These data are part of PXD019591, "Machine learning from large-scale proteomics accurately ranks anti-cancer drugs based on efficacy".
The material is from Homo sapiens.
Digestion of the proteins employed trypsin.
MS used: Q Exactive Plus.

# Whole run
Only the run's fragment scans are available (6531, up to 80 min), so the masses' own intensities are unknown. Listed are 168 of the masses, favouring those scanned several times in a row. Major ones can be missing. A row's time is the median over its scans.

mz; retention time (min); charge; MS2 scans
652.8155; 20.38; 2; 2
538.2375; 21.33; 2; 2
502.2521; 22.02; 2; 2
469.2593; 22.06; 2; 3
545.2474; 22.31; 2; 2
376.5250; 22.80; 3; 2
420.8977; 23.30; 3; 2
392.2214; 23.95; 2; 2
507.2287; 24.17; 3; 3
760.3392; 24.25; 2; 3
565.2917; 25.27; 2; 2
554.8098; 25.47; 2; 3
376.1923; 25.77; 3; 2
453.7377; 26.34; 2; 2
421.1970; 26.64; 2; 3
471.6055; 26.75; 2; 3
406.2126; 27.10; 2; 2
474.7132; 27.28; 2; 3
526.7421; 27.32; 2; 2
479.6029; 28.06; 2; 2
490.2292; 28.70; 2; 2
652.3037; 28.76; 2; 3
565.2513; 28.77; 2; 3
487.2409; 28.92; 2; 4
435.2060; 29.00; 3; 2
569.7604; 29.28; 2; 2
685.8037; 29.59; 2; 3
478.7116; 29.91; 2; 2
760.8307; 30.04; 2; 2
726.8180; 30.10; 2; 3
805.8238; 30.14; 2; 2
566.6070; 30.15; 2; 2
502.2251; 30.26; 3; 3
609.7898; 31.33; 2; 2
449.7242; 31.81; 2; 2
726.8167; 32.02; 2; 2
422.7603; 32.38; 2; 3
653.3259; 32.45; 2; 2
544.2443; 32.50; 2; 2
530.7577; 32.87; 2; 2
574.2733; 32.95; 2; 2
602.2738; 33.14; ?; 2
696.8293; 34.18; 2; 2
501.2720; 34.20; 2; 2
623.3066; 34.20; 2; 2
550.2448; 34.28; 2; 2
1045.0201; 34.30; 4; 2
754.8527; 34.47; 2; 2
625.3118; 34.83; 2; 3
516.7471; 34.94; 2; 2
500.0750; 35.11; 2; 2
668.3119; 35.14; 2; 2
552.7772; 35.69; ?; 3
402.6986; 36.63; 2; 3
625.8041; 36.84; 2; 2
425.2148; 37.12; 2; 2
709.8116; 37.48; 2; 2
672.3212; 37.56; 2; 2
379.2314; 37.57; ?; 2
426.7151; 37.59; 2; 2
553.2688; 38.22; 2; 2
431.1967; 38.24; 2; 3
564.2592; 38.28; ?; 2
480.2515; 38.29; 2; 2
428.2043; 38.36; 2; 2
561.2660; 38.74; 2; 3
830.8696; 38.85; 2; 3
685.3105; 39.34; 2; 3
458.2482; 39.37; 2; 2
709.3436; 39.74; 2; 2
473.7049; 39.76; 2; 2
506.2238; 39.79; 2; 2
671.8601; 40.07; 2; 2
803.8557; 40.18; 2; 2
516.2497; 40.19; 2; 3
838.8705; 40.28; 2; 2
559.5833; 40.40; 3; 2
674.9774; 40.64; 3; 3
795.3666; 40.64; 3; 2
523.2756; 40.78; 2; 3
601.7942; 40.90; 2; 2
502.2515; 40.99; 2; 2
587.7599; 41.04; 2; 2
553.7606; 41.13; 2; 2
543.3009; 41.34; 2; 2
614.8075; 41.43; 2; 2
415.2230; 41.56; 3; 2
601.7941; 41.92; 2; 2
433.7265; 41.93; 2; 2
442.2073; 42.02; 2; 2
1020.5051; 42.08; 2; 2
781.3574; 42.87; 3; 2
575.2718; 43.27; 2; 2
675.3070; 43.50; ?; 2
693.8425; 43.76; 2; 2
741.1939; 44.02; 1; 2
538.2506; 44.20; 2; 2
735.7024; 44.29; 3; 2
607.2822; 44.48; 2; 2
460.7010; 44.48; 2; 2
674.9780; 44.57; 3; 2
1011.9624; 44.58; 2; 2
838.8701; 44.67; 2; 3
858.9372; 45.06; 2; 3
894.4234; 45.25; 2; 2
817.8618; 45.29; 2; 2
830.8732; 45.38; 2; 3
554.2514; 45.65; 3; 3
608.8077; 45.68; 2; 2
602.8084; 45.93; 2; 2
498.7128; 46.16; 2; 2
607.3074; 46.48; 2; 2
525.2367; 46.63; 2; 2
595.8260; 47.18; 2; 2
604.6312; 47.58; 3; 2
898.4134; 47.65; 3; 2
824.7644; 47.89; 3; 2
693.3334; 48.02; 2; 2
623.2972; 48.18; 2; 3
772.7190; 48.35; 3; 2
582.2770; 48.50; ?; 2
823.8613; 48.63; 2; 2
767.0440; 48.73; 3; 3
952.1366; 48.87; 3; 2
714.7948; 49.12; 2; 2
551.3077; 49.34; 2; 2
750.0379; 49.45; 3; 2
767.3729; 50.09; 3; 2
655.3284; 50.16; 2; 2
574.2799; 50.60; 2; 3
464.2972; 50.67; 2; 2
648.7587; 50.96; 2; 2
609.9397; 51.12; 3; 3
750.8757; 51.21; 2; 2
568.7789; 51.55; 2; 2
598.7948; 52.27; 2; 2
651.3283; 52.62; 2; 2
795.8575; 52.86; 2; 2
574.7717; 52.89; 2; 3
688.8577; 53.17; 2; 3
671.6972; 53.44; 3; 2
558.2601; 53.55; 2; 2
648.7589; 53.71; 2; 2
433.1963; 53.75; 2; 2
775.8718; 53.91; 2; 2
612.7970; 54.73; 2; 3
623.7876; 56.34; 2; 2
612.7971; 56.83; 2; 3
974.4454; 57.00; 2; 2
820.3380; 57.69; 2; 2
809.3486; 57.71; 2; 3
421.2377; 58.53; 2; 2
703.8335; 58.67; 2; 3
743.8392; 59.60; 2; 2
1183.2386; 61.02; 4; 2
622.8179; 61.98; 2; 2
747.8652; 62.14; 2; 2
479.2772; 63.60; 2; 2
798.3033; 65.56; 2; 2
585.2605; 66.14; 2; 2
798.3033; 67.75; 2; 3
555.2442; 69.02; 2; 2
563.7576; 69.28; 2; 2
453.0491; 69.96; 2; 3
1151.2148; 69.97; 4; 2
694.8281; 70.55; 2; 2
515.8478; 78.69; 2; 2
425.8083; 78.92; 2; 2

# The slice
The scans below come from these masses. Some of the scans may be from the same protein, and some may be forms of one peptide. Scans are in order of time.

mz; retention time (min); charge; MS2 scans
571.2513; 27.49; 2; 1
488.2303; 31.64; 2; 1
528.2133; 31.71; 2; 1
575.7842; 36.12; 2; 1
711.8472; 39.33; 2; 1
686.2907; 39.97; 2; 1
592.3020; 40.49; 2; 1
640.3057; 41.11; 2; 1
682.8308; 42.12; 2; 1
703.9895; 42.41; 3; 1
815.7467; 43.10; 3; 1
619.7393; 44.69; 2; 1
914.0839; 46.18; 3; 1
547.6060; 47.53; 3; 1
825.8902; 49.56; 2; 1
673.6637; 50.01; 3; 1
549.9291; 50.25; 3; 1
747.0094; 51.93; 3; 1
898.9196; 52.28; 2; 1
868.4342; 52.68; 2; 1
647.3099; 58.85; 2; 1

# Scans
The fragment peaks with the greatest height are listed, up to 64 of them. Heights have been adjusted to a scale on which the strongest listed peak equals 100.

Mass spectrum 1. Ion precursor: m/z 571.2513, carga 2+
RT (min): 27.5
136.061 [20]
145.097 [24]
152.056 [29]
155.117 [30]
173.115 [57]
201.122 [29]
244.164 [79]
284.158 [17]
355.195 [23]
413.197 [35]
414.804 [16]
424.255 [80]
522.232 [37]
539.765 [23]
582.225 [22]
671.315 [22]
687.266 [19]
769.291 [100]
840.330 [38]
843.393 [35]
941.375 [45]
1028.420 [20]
Peaks accounted for: 201.122 [b2]; 244.164 [y2]; 284.158 [b3-18]; 355.195 [b4-18]; 424.255 [y4-98]; 522.232 [y4]; 671.315 [y6-98]; 769.291 [y6]; 840.330 [y7]; 843.393 [y8-98]; 941.375 [y8]
Peptide: LSTASC(cam)PT(ph)PK
Confidence: 0.99

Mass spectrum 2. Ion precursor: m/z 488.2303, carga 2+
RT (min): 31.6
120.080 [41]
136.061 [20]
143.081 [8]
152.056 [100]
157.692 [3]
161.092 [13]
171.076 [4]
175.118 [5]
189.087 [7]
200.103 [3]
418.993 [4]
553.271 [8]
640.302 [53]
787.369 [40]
Peaks accounted for: 120.080 [imm F]; 161.092 [a2]; 171.076 [b2-18]; 175.118 [y1]; 189.087 [b2]; 553.271 [y4]; 640.302 [y5]; 787.369 [y6]
Peptide: STFSTNYR
Confidence: 0.99

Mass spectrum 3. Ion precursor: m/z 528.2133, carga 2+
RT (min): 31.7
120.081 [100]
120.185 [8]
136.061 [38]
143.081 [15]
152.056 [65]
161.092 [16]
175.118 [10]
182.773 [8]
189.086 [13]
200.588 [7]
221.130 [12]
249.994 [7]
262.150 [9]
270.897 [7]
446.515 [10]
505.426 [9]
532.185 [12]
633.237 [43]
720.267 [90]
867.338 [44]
Compared with scan 2, this peptide measures about 79.97 Da heavier. The peaks in common include scan 2's b2 and y1. Shifted by that mass: scan 2's y4 to 633.237, y5 to 720.267, y6 to 867.338.
Peaks accounted for: 120.081 [imm F]; 161.092 [a2]; 175.118 [y1]; 189.086 [b2]; 532.185 [y3]; 633.237 [y4]; 720.267 [y5]; 867.338 [y6]
Peptide: STFSTNY(ph)R
Confidence: 0.99

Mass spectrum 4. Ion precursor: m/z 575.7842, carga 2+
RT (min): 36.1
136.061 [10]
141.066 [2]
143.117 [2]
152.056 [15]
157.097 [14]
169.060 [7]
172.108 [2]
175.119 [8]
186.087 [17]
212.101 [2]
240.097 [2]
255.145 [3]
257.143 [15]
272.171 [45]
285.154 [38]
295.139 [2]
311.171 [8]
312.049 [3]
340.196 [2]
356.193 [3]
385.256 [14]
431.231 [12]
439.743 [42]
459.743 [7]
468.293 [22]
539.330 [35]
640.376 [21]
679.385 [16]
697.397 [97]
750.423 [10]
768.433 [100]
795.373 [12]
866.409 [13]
Peaks accounted for: 157.097 [b2]; 175.119 [y1]; 186.087 [internal-GQ]; 255.145 [y2-17]; 272.171 [y2]; 285.154 [b3]; 356.193 [b4]; 385.256 [y3]; 468.293 [y4-98]; 539.330 [y5-98]; 640.376 [y6-98]; 697.397 [y7-98]; 768.433 [y8-98]; 795.373 [y7]; 866.409 [y8]
Peptide: VGQAGTAT(ph)LPR
Confidence: 0.98

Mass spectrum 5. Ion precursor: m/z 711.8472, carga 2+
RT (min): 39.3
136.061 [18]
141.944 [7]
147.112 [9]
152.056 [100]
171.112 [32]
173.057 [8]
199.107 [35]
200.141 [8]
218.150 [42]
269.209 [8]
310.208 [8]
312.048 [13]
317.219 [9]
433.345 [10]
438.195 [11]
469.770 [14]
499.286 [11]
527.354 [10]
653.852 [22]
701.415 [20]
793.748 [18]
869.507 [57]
Peaks accounted for: 147.112 [y1]; 171.112 [a2]; 199.107 [b2]; 200.141 [y2-18]; 218.150 [y2]; 317.219 [y3]; 469.770 [y10-98^2+]; 527.354 [y5]; 701.415 [y7]; 869.507 [y9]
Peptide: TPTSS(ph)PASSPLVAK
Confidence: 0.90
Alternative assignments: TPTS(ph)SPASSPLVAK (confidence 0.05)

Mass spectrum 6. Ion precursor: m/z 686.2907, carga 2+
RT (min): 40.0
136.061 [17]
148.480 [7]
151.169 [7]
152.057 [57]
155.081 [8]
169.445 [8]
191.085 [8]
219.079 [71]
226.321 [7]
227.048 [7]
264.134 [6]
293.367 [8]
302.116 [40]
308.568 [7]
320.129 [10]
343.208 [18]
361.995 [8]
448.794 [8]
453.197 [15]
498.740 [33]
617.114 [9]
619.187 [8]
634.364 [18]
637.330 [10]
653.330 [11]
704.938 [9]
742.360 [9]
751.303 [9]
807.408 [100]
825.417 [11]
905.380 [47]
Peaks accounted for: 155.081 [b2-64]; 191.085 [a2]; 219.079 [b2]; 302.116 [b3-18]; 320.129 [b3]; 343.208 [y3]; 453.197 [y9^2+]; 653.330 [y7-98]; 751.303 [y7]; 807.408 [y9-98]; 905.380 [y9]
Peptide: M(ox)ATFPGPGSS(ph)PAR
Confidence: 0.75
Alternative assignments: M(ox)ATFPGPGS(ph)SPAR (confidence 0.15)

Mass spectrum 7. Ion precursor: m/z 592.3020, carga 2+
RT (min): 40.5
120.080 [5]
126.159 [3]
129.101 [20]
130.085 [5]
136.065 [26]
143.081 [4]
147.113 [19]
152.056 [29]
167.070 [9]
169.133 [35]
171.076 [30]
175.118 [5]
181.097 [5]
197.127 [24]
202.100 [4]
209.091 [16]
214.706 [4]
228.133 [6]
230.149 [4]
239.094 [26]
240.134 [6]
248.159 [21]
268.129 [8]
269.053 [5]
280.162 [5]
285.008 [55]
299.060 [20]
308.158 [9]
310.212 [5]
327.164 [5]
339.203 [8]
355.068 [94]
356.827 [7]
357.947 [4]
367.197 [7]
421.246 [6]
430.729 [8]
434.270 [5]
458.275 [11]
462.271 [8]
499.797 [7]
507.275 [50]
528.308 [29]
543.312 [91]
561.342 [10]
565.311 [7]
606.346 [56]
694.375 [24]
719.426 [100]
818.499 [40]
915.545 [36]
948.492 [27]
Peaks accounted for: 129.101 [y1-18]; 130.085 [y1-17]; 147.113 [y1]; 169.133 [internal-PV-28]; 171.076 [b2-98]; 197.127 [internal-PV]; 230.149 [y2-18]; 248.159 [y2]; 268.129 [b3-98]; 269.053 [b2]; 310.212 [internal-PVI]; 367.197 [b4-98]; 458.275 [y9^2+]; 499.797 [y10-98^2+]; 507.275 [y5]; 543.312 [parent-98^2+]; 606.346 [y6]; 719.426 [y7]; 818.499 [y8]; 915.545 [y9]
Peptide: ST(ph)PVIVSATTK
Confidence: 0.85
Alternative assignments: S(ph)TPVIVSATTK (confidence 0.15)

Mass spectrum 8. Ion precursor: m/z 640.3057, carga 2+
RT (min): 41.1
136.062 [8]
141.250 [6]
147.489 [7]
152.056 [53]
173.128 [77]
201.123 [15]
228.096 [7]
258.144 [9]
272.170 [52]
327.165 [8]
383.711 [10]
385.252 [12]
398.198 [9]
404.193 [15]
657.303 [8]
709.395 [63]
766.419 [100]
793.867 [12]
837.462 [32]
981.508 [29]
Peaks accounted for: 173.128 [a2]; 201.123 [b2]; 258.144 [b3]; 272.170 [y2]; 327.165 [b4-18]; 383.711 [y8-98^2+]; 385.252 [y3]; 398.198 [b5-18]; 404.193 [y7^2+]; 709.395 [y7-98]; 766.419 [y8-98]; 837.462 [y9-98]; 981.508 [y11-98]
Peptide: SLGSAGPS(ph)GTLPR
Confidence: 0.80
Alternative assignments: SLGSAGPSGT(ph)LPR (confidence 0.15)

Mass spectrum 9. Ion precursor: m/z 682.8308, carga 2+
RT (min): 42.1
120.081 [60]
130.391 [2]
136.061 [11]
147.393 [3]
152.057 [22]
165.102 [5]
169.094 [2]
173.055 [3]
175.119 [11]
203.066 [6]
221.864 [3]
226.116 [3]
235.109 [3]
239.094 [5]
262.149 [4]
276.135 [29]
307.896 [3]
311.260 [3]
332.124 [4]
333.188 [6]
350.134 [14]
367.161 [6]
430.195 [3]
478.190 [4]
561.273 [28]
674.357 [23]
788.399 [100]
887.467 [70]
Peaks accounted for: 120.081 [imm F]; 175.119 [y1]; 203.066 [b2]; 262.149 [y2]; 276.135 [internal-FQ]; 332.124 [b3-18]; 333.188 [y3]; 350.134 [b3]; 478.190 [b4]; 561.273 [y5]; 674.357 [y6]; 788.399 [y7]; 887.467 [y8]
Peptide: SDFQVNLNNASR
Confidence: 0.99

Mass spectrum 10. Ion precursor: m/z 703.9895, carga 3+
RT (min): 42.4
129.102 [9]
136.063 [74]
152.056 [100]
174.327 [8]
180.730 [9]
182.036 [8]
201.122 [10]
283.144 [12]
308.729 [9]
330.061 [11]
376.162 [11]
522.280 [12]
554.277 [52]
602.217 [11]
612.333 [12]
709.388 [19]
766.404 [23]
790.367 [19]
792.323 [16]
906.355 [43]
Peaks accounted for: 129.102 [y1-18]; 522.280 [y11-64^2+]; 554.277 [y11^2+]; 612.333 [y6]; 709.388 [y7]; 766.404 [y8]; 906.355 [b9]
Peptide: VPASETS(ph)PGPPPM(ox)GPPPPSSK
Confidence: 0.65
Alternative assignments: VPAS(ph)ETSPGPPPM(ox)GPPPPSSK (confidence 0.10); VPASET(ph)SPGPPPM(ox)GPPPPSSK (confidence 0.10)

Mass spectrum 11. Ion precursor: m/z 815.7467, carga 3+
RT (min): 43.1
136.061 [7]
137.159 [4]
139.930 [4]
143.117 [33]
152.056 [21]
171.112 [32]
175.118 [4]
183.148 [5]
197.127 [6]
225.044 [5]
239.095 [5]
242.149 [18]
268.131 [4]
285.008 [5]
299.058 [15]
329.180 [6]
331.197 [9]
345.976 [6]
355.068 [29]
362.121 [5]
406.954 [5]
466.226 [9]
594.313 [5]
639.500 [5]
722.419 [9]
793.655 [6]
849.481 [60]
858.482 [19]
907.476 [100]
Peaks accounted for: 143.117 [a2]; 171.112 [b2]; 197.127 [internal-PV]; 242.149 [b3]; 329.180 [b4]; 331.197 [y3]; 858.482 [y17-98^2+]; 907.476 [y17^2+]
Peptide: GIASTSDPPTANIKPTPVVST(ph)PSK
Confidence: 0.35
Alternative assignments: GIASTSDPPTANIKPTPVVS(ph)TPSK (confidence 0.15); GIASTSDPPTANIKPT(ph)PVVSTPSK (confidence 0.10); another sequence or form (confidence 0.40)

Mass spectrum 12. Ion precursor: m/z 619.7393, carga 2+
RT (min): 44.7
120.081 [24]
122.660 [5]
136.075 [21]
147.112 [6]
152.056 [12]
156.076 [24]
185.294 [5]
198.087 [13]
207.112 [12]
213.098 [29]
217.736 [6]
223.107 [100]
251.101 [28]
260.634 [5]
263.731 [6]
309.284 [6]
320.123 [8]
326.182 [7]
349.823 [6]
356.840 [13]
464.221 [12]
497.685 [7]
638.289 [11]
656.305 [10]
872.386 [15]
Peaks accounted for: 120.081 [imm F]; 136.075 [imm Y]; 156.076 [y1]; 213.098 [y2]; 223.107 [a2]; 251.101 [b2]; 320.123 [b3-18]; 326.182 [y3]; 656.305 [y7-98]
Peptide: SYSFS(ph)SSSIGH
Confidence: 0.30
Alternative assignments: SYSFSS(ph)SSIGH (confidence 0.25); SYSFSSS(ph)SIGH (confidence 0.15); SYSFSSSS(ph)IGH (confidence 0.15); another sequence or form (confidence 0.15)

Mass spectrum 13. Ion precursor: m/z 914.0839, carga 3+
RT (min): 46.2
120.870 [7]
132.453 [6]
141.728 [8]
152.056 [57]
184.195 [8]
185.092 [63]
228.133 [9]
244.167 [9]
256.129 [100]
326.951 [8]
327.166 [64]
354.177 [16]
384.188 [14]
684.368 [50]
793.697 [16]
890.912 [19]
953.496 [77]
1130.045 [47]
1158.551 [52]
Peaks accounted for: 185.092 [b2]; 228.133 [a3]; 244.167 [y2]; 256.129 [b3]; 327.166 [b4]; 354.177 [internal-PGAQ]; 384.188 [b5]; 684.368 [y7]; 890.912 [y17^2+]; 953.496 [y10]; 1130.045 [y23-98^2+]; 1158.551 [y24-98^2+]
Peptide: (ac)-AAAAGPGAALS(ph)PRPC(cam)DSDPATPGAQSPK
Confidence: 0.90

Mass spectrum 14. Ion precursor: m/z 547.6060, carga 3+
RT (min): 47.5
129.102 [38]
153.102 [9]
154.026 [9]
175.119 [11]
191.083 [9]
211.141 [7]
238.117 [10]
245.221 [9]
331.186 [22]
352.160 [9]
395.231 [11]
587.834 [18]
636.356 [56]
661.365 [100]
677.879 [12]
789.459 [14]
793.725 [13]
Peaks accounted for: 175.119 [y1]; 331.186 [y5^2+]; 395.231 [y6^2+]; 587.834 [y11^2+]; 636.356 [y12^2+]; 661.365 [y5]; 677.879 [y13-98^2+]; 789.459 [y6]
Peptide: STT(ph)PGGTGIKPFLER
Confidence: 0.70
Alternative assignments: S(ph)TTPGGTGIKPFLER (confidence 0.15); ST(ph)TPGGTGIKPFLER (confidence 0.05)

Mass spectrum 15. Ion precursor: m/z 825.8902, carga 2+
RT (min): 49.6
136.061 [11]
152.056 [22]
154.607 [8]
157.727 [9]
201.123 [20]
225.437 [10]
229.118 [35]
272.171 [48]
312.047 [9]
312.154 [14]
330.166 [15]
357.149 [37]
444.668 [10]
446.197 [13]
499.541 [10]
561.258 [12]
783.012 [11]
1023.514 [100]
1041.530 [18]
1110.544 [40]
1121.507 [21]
Peaks accounted for: 201.123 [a2]; 229.118 [b2]; 272.171 [y2]; 312.154 [b3-18]; 330.166 [b3]; 561.258 [y10^2+]; 1023.514 [y10-98]; 1110.544 [y11-98]; 1121.507 [y10]
Peptide: VETLSPESALQGS(ph)PR
Confidence: 0.85
Alternative assignments: another sequence or form (confidence 0.15)

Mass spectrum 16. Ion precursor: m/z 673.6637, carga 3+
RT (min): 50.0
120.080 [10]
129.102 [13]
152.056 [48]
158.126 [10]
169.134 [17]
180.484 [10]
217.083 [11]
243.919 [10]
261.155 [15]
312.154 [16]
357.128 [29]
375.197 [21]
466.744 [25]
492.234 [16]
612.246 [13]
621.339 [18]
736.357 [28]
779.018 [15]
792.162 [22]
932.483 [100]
Peaks accounted for: 120.080 [imm F]; 129.102 [y1-18]; 261.155 [y2]; 312.154 [internal-PVD]; 375.197 [y3]; 466.744 [y8^2+]; 621.339 [y5]; 736.357 [y6]; 932.483 [y8]
Peptide: LGLQEGSNNSSPVDFVNNK
Confidence: 0.90

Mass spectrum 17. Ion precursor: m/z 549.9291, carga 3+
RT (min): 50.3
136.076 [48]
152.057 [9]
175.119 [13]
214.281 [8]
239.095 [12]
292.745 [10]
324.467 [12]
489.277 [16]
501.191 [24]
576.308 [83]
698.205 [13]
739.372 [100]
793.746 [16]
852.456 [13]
Peaks accounted for: 136.076 [imm Y]; 175.119 [y1]; 489.277 [y4]; 576.308 [y5]; 739.372 [y6]; 852.456 [y7]
Peptide: LS(ph)SATANALYSSNLR
Confidence: 0.35
Alternative assignments: LSS(ph)ATANALYSSNLR (confidence 0.35); LSSAT(ph)ANALYSSNLR (confidence 0.20)

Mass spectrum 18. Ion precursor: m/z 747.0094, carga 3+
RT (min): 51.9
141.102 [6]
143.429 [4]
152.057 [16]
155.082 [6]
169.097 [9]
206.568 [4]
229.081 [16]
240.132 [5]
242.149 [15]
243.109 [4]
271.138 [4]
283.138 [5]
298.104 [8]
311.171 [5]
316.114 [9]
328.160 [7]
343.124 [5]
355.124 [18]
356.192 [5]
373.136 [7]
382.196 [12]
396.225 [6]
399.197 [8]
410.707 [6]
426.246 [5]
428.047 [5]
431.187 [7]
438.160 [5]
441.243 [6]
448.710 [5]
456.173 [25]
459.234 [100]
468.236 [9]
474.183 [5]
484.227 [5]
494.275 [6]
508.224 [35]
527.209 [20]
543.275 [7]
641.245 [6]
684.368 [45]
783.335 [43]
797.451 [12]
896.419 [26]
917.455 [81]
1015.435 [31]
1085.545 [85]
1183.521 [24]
Peaks accounted for: 141.102 [internal-AP-28]; 155.082 [internal-PG]; 169.097 [internal-AP]; 229.081 [b2]; 240.132 [internal-AAP]; 298.104 [b3-18]; 311.171 [internal-AAPA]; 316.114 [b3]; 355.124 [b4-18]; 373.136 [b4]; 382.196 [y9-98^2+]; 410.707 [y10-98^2+]; 426.246 [y4]; 431.187 [y9^2+]; 456.173 [b5-18]; 459.234 [y11-98^2+]; 474.183 [b5]; 508.224 [y11^2+]; 527.209 [b6-18]; 543.275 [y13-98^2+]; 783.335 [b10-18]; 896.419 [b11-18]; 917.455 [y11-98]; 1015.435 [y11]; 1085.545 [y13-98]; 1183.521 [y13]
Peptide: (ac)-ADSGTAGGAALAAPAPGPGS(ph)GGPGPR
Confidence: 0.90

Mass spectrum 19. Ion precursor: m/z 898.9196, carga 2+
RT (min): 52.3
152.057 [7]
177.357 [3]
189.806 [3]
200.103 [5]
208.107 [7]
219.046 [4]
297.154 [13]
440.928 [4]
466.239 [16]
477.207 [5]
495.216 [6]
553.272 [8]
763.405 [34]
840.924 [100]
Peaks accounted for: 208.107 [b2-18]; 297.154 [b3]; 466.239 [y4]; 495.216 [b5-17]; 553.272 [y5]; 763.405 [y7]
Peptide: QPAQSQNLS(ph)PLSGFSR
Confidence: 0.85
Alternative assignments: another sequence or form (confidence 0.15)

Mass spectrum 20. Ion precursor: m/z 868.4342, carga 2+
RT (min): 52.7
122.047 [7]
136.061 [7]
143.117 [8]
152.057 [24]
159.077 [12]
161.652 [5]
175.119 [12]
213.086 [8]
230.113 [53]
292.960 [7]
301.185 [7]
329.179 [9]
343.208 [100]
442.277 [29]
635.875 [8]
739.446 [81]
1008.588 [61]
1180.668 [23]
Peaks accounted for: 159.077 [b2]; 175.119 [y1]; 230.113 [b3]; 301.185 [a4]; 329.179 [b4]; 343.208 [y3]; 442.277 [y4]; 739.446 [y7]; 1008.588 [y10-98]; 1180.668 [y12-98]
Peptide: SAAVETASLS(ph)PSLVPAR
Confidence: 0.85
Alternative assignments: SAAVETAS(ph)LSPSLVPAR (confidence 0.15)

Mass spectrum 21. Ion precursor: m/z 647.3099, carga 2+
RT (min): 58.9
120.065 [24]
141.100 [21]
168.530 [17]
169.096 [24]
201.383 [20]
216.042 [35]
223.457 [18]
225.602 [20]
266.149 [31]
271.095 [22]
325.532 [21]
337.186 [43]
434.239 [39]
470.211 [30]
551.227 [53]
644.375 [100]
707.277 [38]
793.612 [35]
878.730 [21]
Peaks accounted for: 120.065 [y1]; 141.100 [a2]; 169.096 [b2]; 266.149 [b3]; 337.186 [b4]; 434.239 [b5]; 644.375 [b7]
Peptide: PAPAPPLYS(ph)SLT
Confidence: 0.60
Alternative assignments: PAPAPPLYSS(ph)LT (confidence 0.30)

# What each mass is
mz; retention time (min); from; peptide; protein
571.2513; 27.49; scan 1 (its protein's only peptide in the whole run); LSTASC(cam)PT(ph)PK; GPHN (rests on one peptide)
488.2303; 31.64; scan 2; STFSTNYR; KRT18 (or a close relative)
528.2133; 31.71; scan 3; STFSTNY(ph)R; KRT18 (or a close relative)
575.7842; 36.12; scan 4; VGQAGTAT(ph)LPR; CTNND1
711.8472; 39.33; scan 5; TPTSS(ph)PASSPLVAK (site uncertain); RRP1B
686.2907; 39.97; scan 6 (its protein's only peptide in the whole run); M(ox)ATFPGPGSS(ph)PAR (site uncertain); IRAK2 (rests on one peptide)
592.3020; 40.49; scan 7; ST(ph)PVIVSATTK (site uncertain); AKAP12
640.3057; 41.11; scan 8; SLGSAGPS(ph)GTLPR (site uncertain); PPP1R13L
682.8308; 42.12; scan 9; SDFQVNLNNASR; CTNND1
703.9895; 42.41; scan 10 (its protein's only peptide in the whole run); VPASETS(ph)PGPPPM(ox)GPPPPSSK (site uncertain); SRA1 (rests on one peptide)
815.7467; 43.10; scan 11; GIASTSDPPTANIKPTPVVST(ph)PSK (only a guess); TPR, if the peptide is right
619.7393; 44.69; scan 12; SYSFS(ph)SSSIGH (site uncertain); DSP
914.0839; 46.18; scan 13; (ac)-AAAAGPGAALS(ph)PRPC(cam)DSDPATPGAQSPK; PHF10
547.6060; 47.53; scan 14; STT(ph)PGGTGIKPFLER (site uncertain); ANLN
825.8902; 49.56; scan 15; VETLSPESALQGS(ph)PR; FOXC2
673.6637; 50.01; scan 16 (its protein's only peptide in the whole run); LGLQEGSNNSSPVDFVNNK; SPAG5 (rests on one peptide)
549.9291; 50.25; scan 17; LS(ph)SATANALYSSNLR (site uncertain); FAM83H
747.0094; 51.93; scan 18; (ac)-ADSGTAGGAALAAPAPGPGS(ph)GGPGPR; PPP1R14B
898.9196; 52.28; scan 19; QPAQSQNLS(ph)PLSGFSR; CGN
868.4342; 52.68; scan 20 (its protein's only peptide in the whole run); SAAVETASLS(ph)PSLVPAR (site uncertain); CLEC16A (rests on one peptide)
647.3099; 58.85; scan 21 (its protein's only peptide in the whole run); PAPAPPLYS(ph)SLT (site uncertain); ADAM9 (rests on one peptide)

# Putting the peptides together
- Scans 4 and 9: 2 peptides of Catenin delta-1 (CTNND1, O60716). These scans cover residues 194-204 and 847-858 of its 968 residues.